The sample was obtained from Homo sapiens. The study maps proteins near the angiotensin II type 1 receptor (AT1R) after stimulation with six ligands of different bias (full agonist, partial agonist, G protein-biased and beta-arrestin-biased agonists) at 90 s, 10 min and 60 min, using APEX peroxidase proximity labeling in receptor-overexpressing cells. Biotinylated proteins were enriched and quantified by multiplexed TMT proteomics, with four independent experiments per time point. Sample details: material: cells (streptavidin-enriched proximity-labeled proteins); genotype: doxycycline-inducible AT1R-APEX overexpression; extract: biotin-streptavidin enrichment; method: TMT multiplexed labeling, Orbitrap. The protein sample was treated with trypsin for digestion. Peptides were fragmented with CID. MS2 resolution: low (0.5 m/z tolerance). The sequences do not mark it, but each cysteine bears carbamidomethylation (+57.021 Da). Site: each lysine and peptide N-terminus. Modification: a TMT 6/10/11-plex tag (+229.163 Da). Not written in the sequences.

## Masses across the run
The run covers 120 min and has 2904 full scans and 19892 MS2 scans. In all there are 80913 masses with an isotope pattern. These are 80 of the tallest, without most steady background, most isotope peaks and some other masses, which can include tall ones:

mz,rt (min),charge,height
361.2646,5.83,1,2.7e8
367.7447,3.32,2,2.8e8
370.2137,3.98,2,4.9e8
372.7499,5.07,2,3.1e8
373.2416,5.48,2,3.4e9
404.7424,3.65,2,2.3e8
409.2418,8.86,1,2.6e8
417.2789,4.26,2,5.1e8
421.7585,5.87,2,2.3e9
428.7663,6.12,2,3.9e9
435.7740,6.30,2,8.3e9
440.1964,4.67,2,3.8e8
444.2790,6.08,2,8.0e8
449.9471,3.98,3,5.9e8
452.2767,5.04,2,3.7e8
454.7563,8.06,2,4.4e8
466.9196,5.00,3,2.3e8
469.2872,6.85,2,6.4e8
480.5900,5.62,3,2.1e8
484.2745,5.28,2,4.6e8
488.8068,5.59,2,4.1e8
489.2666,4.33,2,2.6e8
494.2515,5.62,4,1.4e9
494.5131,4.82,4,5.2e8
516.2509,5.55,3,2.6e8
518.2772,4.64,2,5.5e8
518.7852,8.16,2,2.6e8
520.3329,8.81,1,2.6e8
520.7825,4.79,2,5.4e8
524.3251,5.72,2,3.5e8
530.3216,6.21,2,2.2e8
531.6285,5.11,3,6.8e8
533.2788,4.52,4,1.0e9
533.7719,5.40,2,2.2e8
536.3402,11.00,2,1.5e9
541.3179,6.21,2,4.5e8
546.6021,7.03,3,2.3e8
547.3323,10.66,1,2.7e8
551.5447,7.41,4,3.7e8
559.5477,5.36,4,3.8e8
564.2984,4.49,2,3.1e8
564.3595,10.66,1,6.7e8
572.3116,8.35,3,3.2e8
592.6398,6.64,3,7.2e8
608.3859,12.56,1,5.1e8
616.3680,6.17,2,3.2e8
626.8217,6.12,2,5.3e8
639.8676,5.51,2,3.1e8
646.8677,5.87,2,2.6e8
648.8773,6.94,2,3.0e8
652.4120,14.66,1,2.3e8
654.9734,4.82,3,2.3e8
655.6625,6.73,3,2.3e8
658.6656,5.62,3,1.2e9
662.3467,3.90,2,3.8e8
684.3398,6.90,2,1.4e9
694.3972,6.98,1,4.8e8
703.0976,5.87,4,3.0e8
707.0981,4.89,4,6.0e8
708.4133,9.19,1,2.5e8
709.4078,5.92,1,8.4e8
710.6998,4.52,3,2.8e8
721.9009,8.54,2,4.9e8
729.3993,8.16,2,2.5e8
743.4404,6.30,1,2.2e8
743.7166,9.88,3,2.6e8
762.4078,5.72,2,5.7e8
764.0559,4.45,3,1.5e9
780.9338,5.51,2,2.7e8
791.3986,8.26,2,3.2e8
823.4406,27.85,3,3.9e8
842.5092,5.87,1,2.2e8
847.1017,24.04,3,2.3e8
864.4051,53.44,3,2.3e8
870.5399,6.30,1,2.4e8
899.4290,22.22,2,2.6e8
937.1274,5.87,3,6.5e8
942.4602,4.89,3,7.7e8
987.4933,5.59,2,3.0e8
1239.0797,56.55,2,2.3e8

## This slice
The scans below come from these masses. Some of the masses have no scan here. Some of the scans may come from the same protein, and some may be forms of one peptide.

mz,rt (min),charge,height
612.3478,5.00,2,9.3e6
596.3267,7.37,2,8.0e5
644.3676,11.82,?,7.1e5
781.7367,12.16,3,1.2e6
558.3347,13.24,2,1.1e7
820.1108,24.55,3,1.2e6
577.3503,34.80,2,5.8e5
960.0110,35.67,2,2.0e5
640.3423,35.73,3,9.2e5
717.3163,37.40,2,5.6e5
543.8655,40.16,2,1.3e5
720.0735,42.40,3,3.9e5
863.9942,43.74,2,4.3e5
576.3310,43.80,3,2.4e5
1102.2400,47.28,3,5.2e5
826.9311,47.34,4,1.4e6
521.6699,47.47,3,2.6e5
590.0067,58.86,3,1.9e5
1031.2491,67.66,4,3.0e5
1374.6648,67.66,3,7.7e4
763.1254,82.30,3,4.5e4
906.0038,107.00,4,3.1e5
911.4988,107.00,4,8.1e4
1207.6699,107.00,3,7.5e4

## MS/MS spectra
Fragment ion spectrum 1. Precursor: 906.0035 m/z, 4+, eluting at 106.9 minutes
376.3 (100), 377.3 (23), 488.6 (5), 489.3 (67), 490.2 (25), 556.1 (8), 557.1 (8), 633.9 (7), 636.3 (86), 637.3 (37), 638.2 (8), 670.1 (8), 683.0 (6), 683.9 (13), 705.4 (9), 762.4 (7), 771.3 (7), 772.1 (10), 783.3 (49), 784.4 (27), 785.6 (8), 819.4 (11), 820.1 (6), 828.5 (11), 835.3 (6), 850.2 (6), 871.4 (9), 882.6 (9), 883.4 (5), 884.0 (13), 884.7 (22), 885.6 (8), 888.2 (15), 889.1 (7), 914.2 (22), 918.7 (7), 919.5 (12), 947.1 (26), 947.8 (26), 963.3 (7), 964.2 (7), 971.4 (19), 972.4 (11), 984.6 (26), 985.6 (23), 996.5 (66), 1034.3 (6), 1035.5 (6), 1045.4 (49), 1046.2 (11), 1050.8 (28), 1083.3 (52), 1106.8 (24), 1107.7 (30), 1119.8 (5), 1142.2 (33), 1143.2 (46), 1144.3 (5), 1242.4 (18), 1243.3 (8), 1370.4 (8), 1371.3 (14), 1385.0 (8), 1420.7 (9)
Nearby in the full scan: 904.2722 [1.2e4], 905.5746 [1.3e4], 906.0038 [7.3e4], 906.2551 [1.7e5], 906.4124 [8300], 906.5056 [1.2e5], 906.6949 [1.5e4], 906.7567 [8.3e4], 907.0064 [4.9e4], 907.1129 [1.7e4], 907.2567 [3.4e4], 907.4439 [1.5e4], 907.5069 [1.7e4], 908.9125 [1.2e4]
Marked peaks: y(1) 376.3 | y(2) 489.3 | y(3) 636.3 | y(4) 783.3 | y(5) 882.6 | y(9) 2+ 670.1 | y(10) 2+ 705.4 | y(13) 2+ 884.0 | y(18) 2+ 1119.8 | b(3) 557.1 | b(5) 771.3 | b(7) 971.4 | b(15) 2+ 871.4 | b(17) 2+ 984.6 | b(19) 2+ 1106.8 | b(20) 2+ 1142.2 | b(24) 2+ 1370.4 | y(1) iso1 377.3 | y(2) iso1 490.2 | y(3) iso1 637.3 | y(4) iso1 784.4 | y(5) iso1 883.4 | b(7) iso1 972.4
Possible identities:
- EPTVDISPDTVGTLSLIMLAQAQEVFFLK, 0.99

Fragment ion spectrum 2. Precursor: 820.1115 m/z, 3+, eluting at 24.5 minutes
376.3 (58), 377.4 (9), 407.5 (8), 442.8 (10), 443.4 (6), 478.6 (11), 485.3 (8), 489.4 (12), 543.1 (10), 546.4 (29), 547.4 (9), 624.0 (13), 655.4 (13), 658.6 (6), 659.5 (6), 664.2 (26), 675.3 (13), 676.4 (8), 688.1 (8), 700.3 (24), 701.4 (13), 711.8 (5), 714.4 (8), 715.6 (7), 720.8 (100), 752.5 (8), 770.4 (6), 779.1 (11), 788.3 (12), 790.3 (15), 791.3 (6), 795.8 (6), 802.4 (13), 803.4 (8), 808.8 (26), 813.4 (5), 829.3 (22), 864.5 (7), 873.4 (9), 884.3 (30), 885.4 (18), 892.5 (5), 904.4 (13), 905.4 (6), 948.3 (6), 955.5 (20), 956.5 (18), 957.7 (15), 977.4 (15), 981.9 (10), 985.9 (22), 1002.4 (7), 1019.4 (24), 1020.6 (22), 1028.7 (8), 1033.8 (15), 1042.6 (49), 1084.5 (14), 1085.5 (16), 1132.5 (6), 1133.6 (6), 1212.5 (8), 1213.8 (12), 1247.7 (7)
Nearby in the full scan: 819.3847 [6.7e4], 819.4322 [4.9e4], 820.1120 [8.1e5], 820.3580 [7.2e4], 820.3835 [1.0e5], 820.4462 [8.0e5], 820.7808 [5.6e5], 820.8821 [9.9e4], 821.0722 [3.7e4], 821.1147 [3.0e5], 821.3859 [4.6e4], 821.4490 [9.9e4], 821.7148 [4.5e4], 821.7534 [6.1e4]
Marked peaks: y(1) 376.3 | y(2) 489.4 | y(3) 546.4 | y(4) 675.3 | y(5) 790.3 | y(6) 904.4 | y(7) 1019.4 | y(8) 1132.5 | y(9) 2+ 624.0 | y(10) 2+ 688.1 | y(11) 2+ 752.5 | y(12) 2+ 788.3 | b(3) 485.3 | b(5) 700.3 | b(6) 813.4 | b(7) 884.3 | b(8) 955.5 | b(9) 1084.5 | b(9) 2+ 543.1 | b(10) 1212.5 | b(11) 2+ 664.2 | b(12) 2+ 720.8 | b(15) 2+ 892.5 | b(17) 2+ 985.9 | y(7)-NH3 1002.4 | y(1) iso1 377.4 | y(3) iso1 547.4 | b(5) iso1 701.4 | y(5) iso1 791.3 | b(7) iso1 885.4 | y(6) iso1 905.4 | y(8) iso1 1133.6
Possible identities:
- ALASQIAAEQNLDNDEGLK, 0.99

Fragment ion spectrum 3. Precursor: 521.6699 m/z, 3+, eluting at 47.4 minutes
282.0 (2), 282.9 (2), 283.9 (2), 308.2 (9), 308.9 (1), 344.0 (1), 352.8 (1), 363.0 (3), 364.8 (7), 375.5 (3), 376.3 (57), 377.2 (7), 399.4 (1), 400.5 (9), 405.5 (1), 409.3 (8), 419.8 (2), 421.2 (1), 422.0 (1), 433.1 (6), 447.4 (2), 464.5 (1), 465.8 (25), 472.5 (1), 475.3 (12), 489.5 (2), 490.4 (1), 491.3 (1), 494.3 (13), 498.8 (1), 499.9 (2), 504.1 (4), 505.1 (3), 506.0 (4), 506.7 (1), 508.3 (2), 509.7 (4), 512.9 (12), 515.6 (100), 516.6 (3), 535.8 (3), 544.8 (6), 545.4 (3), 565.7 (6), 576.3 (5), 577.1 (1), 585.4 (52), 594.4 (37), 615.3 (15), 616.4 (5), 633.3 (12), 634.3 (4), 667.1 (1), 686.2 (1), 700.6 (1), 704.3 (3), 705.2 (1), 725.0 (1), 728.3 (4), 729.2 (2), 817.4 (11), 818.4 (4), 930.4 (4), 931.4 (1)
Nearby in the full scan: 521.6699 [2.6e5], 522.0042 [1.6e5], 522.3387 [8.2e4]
Marked peaks: -
Possible identities: no peptide assigned

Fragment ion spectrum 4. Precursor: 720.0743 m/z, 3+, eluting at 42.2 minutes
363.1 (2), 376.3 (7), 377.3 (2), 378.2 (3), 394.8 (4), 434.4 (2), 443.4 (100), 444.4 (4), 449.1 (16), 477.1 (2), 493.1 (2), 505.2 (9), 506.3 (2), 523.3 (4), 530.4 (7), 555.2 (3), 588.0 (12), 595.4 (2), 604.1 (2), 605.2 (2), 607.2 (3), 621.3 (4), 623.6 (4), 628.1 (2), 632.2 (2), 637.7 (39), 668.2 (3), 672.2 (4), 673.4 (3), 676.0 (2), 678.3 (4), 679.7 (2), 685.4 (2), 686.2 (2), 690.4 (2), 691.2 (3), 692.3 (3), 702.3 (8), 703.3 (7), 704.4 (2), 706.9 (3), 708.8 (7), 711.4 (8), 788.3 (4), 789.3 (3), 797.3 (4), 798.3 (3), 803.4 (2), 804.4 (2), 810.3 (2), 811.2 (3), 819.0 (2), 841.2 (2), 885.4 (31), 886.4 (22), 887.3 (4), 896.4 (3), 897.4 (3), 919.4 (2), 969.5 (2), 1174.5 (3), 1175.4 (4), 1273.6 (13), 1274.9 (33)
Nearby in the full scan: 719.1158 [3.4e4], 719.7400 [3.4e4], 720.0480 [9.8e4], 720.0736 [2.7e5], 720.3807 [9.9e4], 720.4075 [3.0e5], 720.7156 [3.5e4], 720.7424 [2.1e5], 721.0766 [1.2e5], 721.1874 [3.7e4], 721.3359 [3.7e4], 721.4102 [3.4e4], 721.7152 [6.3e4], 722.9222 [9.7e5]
Marked peaks: y(1) 376.3 | y(2) 505.2 | y(3) 604.1 | y(4) 691.2 | y(5) 788.3 | y(6) 885.4 | y(6) 2+ 443.4 | b(3) 555.2 | b(4) 668.2 | b(5) 797.3 | b(6) 896.4 | b(6) 2+ 449.1 | b(7) 2+ 530.4 | b(8) 1174.5 | b(8) 2+ 588.0 | b(9) 1273.6 | b(9) 2+ 637.7 | y(1) iso1 377.3 | y(2) iso1 506.3 | y(5) iso1 789.3 | b(5) iso1 798.3 | y(6) iso1 886.4
Possible identities:
- DPLLEVYDVPPSVEK, 0.99

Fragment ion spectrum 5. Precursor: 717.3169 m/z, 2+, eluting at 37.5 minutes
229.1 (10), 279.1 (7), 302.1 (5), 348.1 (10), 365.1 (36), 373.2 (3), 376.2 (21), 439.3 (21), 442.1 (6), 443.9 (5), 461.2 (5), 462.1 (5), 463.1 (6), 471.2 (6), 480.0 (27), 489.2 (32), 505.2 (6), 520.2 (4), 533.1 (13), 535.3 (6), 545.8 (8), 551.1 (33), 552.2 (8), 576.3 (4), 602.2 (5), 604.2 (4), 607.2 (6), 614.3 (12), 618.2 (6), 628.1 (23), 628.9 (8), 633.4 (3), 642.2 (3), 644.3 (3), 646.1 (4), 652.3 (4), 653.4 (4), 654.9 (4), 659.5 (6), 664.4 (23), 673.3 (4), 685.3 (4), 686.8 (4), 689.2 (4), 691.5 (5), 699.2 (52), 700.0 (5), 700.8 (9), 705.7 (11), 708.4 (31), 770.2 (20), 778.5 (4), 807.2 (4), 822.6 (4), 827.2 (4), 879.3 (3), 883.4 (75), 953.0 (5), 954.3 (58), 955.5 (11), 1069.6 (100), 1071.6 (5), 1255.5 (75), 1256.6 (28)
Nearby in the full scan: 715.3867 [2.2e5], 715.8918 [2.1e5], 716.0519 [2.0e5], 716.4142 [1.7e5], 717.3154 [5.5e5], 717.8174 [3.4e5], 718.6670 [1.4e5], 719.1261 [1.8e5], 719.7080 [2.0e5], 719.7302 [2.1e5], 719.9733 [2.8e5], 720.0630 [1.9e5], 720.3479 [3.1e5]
Marked peaks: y(2) 365.1 | y(3) 480.0 | y(4) 551.1 | y(5) 664.4 | y(6) 827.2 | b(3) 607.2 | b(4) 770.2 | b(5) 883.4 | b(6) 954.3 | b(7) 1069.6 | b(8) 1255.5 | y(3)-H2O 462.1 | y(4)-H2O 533.1 | y(5)-H2O 646.1 | precursor-H2O 2+ 708.4 | y(4) iso1 552.2 | b(6) iso1 955.5 | b(8) iso1 1256.6
Possible identities:
- DFDYIADWC, 0.99

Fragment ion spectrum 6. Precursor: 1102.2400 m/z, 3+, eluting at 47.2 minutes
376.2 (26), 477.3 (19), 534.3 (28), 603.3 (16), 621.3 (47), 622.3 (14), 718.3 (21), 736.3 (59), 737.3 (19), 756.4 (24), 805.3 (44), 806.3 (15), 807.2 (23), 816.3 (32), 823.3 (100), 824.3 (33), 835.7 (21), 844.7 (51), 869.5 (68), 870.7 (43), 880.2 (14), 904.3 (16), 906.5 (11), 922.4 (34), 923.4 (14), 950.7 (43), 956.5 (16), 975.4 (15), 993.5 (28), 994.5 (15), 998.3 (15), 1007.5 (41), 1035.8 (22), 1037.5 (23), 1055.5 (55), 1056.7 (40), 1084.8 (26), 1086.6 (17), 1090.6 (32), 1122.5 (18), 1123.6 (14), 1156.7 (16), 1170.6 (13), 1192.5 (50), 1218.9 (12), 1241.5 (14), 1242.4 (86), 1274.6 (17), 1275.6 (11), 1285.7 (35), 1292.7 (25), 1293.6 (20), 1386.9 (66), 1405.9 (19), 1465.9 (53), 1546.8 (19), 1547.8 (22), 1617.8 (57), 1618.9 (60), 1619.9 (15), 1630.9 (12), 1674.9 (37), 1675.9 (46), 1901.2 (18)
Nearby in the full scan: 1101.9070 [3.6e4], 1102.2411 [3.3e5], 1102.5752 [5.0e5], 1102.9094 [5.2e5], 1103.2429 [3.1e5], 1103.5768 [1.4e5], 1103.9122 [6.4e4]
Marked peaks: y(1) 376.2 | y(2) 477.3 | y(3) 534.3 | y(4) 621.3 | y(5) 736.3 | y(6) 823.3 | y(7) 922.4 | y(8) 993.5 | y(9) 1122.5 | y(11) 1292.7 | y(15) 1630.9 | y(15) 2+ 816.3 | y(16) 2+ 844.7 | y(17) 2+ 880.2 | y(23) 2+ 1218.9 | b(6) 756.4 | b(7) 869.5 | b(8) 956.5 | b(9) 1055.5 | b(10) 1170.6 | b(13) 1546.8 | b(14) 1617.8 | b(18) 2+ 950.7 | b(20) 2+ 1035.8 | b(22) 2+ 1156.7 | b(23) 2+ 1192.5 | b(24) 2+ 1241.5 | y(4)-H2O 603.3 | y(5)-H2O 718.3 | y(6)-H2O 805.3 | y(8)-H2O 975.4 | y(11)-H2O 1274.6 | b(9)-H2O 1037.5 | b(28)-H2O 2+ or y(12) 1405.9 | y(4) iso1 622.3 | y(5) iso1 737.3 | y(6)-H2O iso1 806.3 | y(6) iso1 824.3 | y(7) iso1 923.4 | y(8) iso1 994.5 | b(9) iso1 1056.7 | y(9) iso1 1123.6 | y(11) iso1 1293.6 | b(13) iso1 1547.8 | b(14) iso1 1618.9
Possible identities:
- VGEAGLLSVDCSEAGPGALGLEAVSDSGTK, 0.99

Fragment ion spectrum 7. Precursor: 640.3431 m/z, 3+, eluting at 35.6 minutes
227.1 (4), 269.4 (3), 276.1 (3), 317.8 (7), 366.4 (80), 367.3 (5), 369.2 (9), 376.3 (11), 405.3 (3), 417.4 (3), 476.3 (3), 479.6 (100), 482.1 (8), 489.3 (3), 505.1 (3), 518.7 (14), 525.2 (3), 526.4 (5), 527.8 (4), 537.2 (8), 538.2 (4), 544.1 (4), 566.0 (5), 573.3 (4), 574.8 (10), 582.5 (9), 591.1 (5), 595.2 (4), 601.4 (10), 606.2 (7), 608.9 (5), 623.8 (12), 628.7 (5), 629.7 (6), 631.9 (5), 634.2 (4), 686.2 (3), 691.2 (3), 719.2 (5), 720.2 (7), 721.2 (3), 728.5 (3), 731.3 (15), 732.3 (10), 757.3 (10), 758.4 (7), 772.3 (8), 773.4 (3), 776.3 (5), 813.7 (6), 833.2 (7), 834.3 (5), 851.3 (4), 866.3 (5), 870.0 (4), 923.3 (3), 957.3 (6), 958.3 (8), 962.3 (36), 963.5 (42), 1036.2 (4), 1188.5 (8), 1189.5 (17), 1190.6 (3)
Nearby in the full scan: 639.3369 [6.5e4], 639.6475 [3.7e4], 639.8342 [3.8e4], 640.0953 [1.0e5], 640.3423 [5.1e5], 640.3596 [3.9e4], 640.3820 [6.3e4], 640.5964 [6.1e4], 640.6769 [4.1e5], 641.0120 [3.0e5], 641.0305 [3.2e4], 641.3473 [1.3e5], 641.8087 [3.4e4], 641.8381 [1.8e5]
Marked peaks: y(3) 369.2 | y(5) 537.2 | y(7) 2+ 366.4 | y(9) 957.3 | y(9) 2+ 479.6 | b(4) 720.2 | b(5) 833.2 | b(6) 962.3 | b(8) 1188.5 | y(7) or y(13) 2+ 731.3 | b(4) iso1 721.2 | b(5) iso1 834.3
Possible identities:
- LDFDLEPEPPPAPPR, 0.99

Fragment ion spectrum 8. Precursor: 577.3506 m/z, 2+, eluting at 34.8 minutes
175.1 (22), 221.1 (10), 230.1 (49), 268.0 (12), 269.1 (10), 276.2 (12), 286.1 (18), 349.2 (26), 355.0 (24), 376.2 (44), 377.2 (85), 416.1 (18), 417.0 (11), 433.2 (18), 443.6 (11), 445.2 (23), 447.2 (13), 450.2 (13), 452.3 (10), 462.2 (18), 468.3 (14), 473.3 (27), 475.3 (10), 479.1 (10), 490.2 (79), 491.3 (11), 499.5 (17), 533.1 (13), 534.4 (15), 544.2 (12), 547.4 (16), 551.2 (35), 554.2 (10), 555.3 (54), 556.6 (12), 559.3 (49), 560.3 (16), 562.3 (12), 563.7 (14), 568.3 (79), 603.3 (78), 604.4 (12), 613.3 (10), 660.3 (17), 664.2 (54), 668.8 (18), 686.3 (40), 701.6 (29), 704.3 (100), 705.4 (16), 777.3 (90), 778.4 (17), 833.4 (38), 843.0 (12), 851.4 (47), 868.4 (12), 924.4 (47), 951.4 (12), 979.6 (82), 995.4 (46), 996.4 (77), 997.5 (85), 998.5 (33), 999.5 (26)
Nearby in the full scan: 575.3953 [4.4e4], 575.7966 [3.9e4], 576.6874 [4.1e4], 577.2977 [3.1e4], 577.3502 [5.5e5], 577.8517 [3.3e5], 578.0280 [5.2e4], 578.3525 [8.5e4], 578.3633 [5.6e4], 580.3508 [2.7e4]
Marked peaks: y(1) 175.1 | y(3) 450.2 | y(4) 551.2 | y(4) 2+ 276.2 | y(5) 664.2 | y(6) 777.3 | b(1) 377.2 | b(2) 490.2 | b(3) 603.3 | b(4) 704.3 | b(5) 851.4 | b(6) 979.6 | y(4)-H2O 533.1 | b(5)-H2O 833.4 | a(1) 349.2 | a(2) 462.2 | precursor-H2O 2+ 568.3 | b(2) iso1 491.3 | b(3) iso1 604.4 | b(4) iso1 705.4 | y(6) iso1 778.4
Possible identities:
- FLLTFQR, 0.99

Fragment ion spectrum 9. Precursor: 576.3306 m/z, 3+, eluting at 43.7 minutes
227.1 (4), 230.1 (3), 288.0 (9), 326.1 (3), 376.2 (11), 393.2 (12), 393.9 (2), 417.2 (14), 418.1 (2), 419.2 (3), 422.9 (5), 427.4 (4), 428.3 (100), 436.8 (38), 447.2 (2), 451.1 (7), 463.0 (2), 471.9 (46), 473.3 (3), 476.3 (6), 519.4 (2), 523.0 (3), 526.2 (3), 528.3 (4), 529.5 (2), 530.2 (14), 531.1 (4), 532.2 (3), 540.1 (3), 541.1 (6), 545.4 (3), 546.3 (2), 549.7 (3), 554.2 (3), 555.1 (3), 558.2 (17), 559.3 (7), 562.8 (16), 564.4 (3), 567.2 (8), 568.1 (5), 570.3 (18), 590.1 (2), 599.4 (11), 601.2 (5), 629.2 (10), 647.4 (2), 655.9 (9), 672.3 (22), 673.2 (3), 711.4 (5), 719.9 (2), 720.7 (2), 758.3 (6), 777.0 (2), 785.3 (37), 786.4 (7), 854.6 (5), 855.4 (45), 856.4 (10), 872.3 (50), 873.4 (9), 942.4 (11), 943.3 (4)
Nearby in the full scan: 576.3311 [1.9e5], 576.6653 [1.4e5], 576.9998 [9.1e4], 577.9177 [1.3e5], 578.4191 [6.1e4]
Marked peaks: y(2) 288.0 | y(3) 417.2 | y(4) 530.2 | y(5) 629.2 | y(6) 758.3 | y(7) 855.4 | y(7) 2+ 428.3 | y(8) 942.4 | y(8) 2+ 471.9 | y(9) 2+ 528.3 | b(3) 601.2 | b(4) 672.3 | b(5) 785.3 | b(5) 2+ 393.2 | b(6) 872.3 | b(6) 2+ 436.8 | b(8) 2+ 549.7 | b(9) 2+ 599.4 | b(10) 2+ 655.9 | precursor-H2O 3+ 570.3 | y(3) iso1 418.1 | y(4) iso1 531.1 | b(4) iso1 673.2 | b(5) iso1 786.4 | y(7) iso1 856.4 | b(6) iso1 873.4 | y(8) iso1 943.3
Possible identities:
- LEEALSPEVLELR, 0.99

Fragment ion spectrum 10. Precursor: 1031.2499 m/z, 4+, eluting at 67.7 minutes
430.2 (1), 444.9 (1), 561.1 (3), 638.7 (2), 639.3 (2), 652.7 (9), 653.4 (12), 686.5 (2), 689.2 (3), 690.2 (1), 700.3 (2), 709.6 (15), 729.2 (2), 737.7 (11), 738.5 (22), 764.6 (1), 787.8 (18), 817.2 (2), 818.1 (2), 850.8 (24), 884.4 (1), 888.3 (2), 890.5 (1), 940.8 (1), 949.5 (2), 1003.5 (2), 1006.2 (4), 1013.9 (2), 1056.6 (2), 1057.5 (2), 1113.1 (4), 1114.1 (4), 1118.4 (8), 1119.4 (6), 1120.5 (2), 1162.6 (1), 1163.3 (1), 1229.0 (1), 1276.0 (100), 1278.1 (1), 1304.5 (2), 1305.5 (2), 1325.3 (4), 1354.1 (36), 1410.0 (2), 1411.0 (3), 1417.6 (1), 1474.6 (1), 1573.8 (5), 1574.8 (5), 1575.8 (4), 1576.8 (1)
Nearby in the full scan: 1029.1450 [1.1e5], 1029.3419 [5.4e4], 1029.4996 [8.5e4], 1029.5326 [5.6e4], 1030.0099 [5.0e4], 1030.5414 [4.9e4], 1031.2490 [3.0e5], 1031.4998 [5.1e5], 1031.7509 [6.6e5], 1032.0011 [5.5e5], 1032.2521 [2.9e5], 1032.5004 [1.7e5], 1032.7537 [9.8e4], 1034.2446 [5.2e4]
Marked peaks: y(19) 2+ 1113.1 | y(22) 3+ 850.8 | b(3) 561.1 | b(4) 689.2 | b(6) 888.3 | b(7) 1003.5 | b(8) 1118.4 | b(9) 1304.5 | b(9) 2+ 652.7 | b(10) 2+ 709.6 | b(12) 1573.8 | b(12) 2+ 787.8 | b(11) 2+ or y(6) 737.7 | b(4) iso1 690.2 | b(8) iso1 1119.4 | b(9) iso1 1305.5 | b(12) iso1 1574.8
Possible identities:
- EAMQQADDWLGVPQVITPEEIIHPDVDEHSVMTY, 0.99

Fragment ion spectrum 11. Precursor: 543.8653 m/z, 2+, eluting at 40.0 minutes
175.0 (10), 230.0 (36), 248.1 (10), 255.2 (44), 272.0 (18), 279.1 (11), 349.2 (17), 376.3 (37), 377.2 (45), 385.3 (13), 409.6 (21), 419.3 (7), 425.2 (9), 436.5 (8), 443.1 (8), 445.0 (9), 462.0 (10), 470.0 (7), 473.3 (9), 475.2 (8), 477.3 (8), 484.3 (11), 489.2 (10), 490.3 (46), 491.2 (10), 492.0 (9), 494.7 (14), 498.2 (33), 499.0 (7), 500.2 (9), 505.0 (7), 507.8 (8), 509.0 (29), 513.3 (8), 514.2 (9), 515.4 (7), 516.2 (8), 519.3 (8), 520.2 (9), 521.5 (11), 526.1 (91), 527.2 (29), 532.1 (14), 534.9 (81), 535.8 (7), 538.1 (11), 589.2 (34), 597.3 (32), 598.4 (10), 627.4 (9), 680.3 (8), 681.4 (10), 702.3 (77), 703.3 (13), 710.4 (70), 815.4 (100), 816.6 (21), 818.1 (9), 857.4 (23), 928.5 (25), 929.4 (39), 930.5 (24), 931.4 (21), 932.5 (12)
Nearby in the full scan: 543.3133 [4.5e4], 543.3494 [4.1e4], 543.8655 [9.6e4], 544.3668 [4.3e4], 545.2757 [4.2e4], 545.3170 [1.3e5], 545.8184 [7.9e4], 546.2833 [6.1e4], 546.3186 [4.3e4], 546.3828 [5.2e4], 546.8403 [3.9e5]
Marked peaks: y(1) 175.0 | y(2) 272.0 | y(4) 498.2 | y(5) 597.3 | y(6) 710.4 | b(1) 377.2 | b(2) 490.3 | b(3) 589.2 | b(4) 702.3 | b(5) 815.4 | a(1) 349.2 | precursor-H2O 2+ 534.9 | b(2) iso1 491.2 | y(4) iso1 499.0 | y(5) iso1 598.4 | b(4) iso1 703.3
Possible identities:
- FIVIIPR, 0.99

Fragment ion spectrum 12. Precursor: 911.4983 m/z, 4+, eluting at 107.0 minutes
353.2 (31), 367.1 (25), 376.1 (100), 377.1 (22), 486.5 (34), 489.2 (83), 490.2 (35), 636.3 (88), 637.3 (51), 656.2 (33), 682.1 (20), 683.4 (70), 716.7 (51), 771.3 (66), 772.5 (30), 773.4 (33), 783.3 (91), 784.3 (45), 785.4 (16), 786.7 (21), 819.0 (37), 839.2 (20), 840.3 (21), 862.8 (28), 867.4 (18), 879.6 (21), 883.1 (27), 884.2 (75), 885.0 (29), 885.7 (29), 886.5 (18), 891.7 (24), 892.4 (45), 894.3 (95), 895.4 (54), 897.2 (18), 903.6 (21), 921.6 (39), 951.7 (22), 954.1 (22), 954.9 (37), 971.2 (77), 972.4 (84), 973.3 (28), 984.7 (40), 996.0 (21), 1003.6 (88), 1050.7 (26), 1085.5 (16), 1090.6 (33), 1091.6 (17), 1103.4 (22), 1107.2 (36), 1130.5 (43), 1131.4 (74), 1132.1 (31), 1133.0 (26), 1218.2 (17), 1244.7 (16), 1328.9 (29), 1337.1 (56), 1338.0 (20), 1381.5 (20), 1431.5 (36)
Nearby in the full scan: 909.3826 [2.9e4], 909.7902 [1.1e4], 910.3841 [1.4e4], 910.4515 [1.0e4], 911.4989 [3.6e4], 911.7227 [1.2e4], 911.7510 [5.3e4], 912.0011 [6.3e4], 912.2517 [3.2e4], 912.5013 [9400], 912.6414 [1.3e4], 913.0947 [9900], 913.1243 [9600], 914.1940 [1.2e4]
Marked peaks: y(1) 376.1 | y(2) 489.2 | y(3) 636.3 | y(4) 783.3 | y(10) 1431.5 | y(14) 2+ 951.7 | y(18) 2+ 1130.5 | y(22) 2+ 1337.1 | b(4) 656.2 | b(5) 771.3 | b(7) 971.2 | b(17) 2+ 984.7 | b(24) 2+ 1381.5 | b(14)-H2O 2+ 819.0 | y(1) iso1 377.1 | y(2) iso1 490.2 | b(5) iso1 772.5 | y(4) iso1 784.3
Possible identities:
- EPTVDISPDTVGTLSLIMLAQAQEVFFLK with a sodium ion in place of a proton (+21.982 Da) (unlocalised), 0.40

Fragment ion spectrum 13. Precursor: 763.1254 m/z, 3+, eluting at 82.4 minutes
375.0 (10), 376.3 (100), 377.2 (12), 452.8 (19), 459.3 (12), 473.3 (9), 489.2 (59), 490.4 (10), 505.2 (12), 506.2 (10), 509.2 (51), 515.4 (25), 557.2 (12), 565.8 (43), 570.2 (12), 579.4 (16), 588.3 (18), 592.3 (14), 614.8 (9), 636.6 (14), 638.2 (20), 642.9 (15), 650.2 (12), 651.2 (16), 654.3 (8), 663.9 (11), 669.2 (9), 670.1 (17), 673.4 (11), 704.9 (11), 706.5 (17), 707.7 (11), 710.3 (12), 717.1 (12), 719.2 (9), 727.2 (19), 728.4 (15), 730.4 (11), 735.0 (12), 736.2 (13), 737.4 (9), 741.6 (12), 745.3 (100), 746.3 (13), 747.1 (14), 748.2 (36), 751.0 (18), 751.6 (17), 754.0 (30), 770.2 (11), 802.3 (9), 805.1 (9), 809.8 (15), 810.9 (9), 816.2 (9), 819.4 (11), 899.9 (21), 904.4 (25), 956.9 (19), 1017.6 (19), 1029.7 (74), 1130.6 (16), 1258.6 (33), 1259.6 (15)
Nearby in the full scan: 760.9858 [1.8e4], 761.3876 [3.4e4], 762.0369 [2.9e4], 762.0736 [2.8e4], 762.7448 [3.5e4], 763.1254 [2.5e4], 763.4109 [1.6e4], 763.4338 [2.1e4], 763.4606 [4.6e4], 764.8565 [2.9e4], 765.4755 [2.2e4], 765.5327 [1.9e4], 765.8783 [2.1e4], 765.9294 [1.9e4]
Marked peaks: y(1) 376.3 | y(2) 489.2 | y(3) 588.3 | y(4) 748.2 | y(5) 819.4 | y(7) 1029.7 | y(7) 2+ 515.4 | y(8) 2+ 579.4 | b(2) 459.3 | b(6) 904.4 | b(7) 1017.6 | b(7) 2+ 509.2 | b(8) 1130.6 | b(8) 2+ 565.8 | b(9) 1258.6 | b(11) 2+ 735.0 | b(14) 2+ 899.9 | y(4)-H2O 730.4 | y(5)-NH3 802.3 | y(1) iso1 377.2 | y(2) iso1 490.4 | b(9) iso1 1259.6
Possible identities:
- TQAFQVLLQPLACVLK, 0.99

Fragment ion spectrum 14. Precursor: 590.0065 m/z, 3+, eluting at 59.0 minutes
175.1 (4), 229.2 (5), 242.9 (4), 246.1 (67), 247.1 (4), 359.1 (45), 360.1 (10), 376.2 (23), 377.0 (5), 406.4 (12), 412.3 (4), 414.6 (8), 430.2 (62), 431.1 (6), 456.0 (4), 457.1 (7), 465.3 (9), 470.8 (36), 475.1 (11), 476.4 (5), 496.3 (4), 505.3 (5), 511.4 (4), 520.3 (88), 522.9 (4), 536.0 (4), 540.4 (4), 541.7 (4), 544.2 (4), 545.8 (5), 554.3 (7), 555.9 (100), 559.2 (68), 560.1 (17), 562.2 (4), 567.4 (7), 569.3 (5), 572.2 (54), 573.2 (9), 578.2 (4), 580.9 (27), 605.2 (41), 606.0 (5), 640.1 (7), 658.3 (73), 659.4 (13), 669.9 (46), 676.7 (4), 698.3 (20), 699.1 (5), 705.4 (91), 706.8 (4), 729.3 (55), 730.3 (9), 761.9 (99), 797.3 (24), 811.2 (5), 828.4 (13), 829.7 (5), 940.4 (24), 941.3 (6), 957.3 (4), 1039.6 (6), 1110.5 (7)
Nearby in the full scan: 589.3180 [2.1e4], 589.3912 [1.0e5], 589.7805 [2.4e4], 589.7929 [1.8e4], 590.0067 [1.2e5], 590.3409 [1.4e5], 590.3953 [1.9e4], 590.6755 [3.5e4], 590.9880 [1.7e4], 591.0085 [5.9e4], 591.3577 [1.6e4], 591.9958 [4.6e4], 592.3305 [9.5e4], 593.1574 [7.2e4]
Marked peaks: y(1) 175.1 | y(2) 246.1 | y(4) 430.2 | y(5) 559.2 | y(6) 658.3 | y(7) 729.3 | y(8) 828.4 | y(8) 2+ 414.6 | y(9) 957.3 | b(3) 569.3 | b(4) 698.3 | b(6) 940.4 | b(7) 1039.6 | b(7) 2+ 520.3 | b(8) 1110.5 | b(8) 2+ 555.9 | b(9) 2+ 605.2 | b(10) 2+ 669.9 | b(12) 2+ 761.9 | b(13) 2+ 797.3 | y(3) or b(1) 359.1 | b(5) 2+ or y(8)-NH3 2+ 406.4 | y(13) 2+ or b(11) 2+ 705.4 | y(4) iso1 431.1 | y(5) iso1 560.1 | y(6) iso1 659.4 | b(4) iso1 699.1 | y(7) iso1 730.3 | b(6) iso1 941.3
Possible identities:
- EPLELEVAVEALAR, 0.99

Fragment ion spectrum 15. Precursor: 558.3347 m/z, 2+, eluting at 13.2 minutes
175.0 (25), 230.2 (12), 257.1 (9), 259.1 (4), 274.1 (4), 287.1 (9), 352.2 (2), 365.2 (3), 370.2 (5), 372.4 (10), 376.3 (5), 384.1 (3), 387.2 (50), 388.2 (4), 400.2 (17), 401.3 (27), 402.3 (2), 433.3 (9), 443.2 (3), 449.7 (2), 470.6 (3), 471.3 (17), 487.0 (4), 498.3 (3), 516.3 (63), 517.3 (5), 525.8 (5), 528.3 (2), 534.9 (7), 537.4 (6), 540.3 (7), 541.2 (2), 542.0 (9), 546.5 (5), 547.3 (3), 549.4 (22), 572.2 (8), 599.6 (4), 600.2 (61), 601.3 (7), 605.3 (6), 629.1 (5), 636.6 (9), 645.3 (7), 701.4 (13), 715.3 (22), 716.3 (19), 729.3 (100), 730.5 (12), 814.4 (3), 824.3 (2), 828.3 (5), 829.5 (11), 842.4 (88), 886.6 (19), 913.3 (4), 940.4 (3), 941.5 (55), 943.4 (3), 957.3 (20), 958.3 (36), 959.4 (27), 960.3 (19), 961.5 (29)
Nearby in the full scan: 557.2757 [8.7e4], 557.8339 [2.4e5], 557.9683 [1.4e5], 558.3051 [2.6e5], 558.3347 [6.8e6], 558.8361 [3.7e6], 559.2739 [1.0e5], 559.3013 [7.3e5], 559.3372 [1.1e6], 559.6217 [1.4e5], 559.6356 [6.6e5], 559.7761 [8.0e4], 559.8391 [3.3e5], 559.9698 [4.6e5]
Marked peaks: y(1) 175.0 | y(3) 387.2 | y(4) 516.3 | y(6) 716.3 | y(7) 829.5 | b(1) 287.1 | b(2) 400.2 | b(4) 600.2 | b(5) 729.3 | b(6) 828.3 | b(7) 941.5 | y(3)-NH3 370.2 | y(4)-H2O 498.3 | a(2) 372.4 | a(5) 701.4 | precursor-H2O 2+ 549.4 | y(3) iso1 388.2 | y(4) iso1 517.3 | b(4) iso1 601.3
Possible identities:
- GLEAEVLR, 0.70

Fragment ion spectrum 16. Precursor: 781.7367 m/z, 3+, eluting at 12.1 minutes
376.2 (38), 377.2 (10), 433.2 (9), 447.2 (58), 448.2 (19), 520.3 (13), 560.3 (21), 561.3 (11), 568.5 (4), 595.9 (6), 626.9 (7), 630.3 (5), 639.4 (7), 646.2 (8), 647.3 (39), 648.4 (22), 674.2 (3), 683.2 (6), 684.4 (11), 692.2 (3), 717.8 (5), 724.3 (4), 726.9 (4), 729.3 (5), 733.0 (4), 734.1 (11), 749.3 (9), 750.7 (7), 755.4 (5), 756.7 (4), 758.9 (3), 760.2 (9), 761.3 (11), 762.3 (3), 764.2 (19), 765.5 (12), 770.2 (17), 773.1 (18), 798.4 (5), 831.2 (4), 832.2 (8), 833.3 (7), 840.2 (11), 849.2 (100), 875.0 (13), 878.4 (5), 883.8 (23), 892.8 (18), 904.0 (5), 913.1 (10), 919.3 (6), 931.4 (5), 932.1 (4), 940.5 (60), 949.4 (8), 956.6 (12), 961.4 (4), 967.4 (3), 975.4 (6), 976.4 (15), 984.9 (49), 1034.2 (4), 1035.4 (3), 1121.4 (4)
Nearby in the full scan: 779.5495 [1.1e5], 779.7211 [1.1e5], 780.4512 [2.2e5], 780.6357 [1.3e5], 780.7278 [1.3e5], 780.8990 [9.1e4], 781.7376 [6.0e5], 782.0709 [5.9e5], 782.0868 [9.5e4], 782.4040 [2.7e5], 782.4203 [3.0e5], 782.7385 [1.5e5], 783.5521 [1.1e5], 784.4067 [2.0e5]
Marked peaks: y(1) 376.2 | y(2) 447.2 | y(3) 560.3 | y(4) 647.3 | y(9) 2+ 568.5 | b(4) 646.2 | b(5) 761.3 | b(6) 832.2 | b(7) 919.3 | b(9) 1121.4 | b(16) 2+ 892.8 | b(18) 2+ 984.9 | y(4)-NH3 630.3 | y(15) 2+ or b(15) 2+ 849.2 | y(1) iso1 377.2 | y(2) iso1 448.2 | b(5) iso1 762.3
Possible identities:
- SSELDASDSSSSSNLSLAK, 0.99

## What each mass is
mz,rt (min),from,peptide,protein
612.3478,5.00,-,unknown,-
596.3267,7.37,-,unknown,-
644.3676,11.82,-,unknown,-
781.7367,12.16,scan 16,SSELDASDSSSSSNLSLAK,MARK3
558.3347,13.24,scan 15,GLEAEVLR (uncertain),-
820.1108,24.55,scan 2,ALASQIAAEQNLDNDEGLK,PDCD6IP
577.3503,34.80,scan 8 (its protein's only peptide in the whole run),FLLTFQR,ADCY6 (rests on one peptide)
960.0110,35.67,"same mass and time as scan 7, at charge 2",LDFDLEPEPPPAPPR,PKN2
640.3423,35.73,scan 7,LDFDLEPEPPPAPPR,PKN2
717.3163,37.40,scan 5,DFDYIADWC,PKN2
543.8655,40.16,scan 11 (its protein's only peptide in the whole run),FIVIIPR,SMG5 (rests on one peptide)
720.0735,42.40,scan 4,DPLLEVYDVPPSVEK,BCAR1
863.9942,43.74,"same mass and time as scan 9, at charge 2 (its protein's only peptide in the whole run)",LEEALSPEVLELR,BOLA1 (rests on one peptide)
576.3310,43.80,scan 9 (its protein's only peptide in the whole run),LEEALSPEVLELR,BOLA1 (rests on one peptide)
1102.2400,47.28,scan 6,VGEAGLLSVDCSEAGPGALGLEAVSDSGTK,FLNB
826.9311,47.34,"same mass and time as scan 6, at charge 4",VGEAGLLSVDCSEAGPGALGLEAVSDSGTK,FLNB
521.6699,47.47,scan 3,unknown,-
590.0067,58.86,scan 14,EPLELEVAVEALAR,BCAR1
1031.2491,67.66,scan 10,EAMQQADDWLGVPQVITPEEIIHPDVDEHSVMTY,FLNB
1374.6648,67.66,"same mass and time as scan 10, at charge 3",EAMQQADDWLGVPQVITPEEIIHPDVDEHSVMTY,FLNB
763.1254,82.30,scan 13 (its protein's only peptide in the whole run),TQAFQVLLQPLACVLK,BRAT1 (rests on one peptide)
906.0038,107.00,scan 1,EPTVDISPDTVGTLSLIMLAQAQEVFFLK,PDCD6IP
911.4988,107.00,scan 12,EPTVDISPDTVGTLSLIMLAQAQEVFFLK with a sodium ion in place of a proton (+21.982 Da) (unlocalised) (only a guess),"PDCD6IP, if the peptide is right"
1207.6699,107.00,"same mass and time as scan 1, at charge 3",EPTVDISPDTVGTLSLIMLAQAQEVFFLK,PDCD6IP

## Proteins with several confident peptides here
- Scans 1 and 2: 2 peptides of Programmed cell death 6-interacting protein (PDCD6IP, Q8WUM4). These scans cover residues 129-147 and 174-202 of its 868 residues. Scan 12 may belong here too.
- Scans 4 and 14: 2 peptides of Breast cancer anti-estrogen resistance protein 1 (BCAR1, P56945). These scans cover residues 281-295 and 452-465 of its 870 residues.
- Scans 5 and 7: 2 peptides of Serine/threonine-protein kinase N2 (PKN2, Q16513). These scans cover residues 566-580 and 976-984 of its 984 residues.
- Scans 6 and 10: 2 peptides of Filamin-B (FLNB, O75369). These scans cover residues 200-233 and 1148-1177 of its 2602 residues.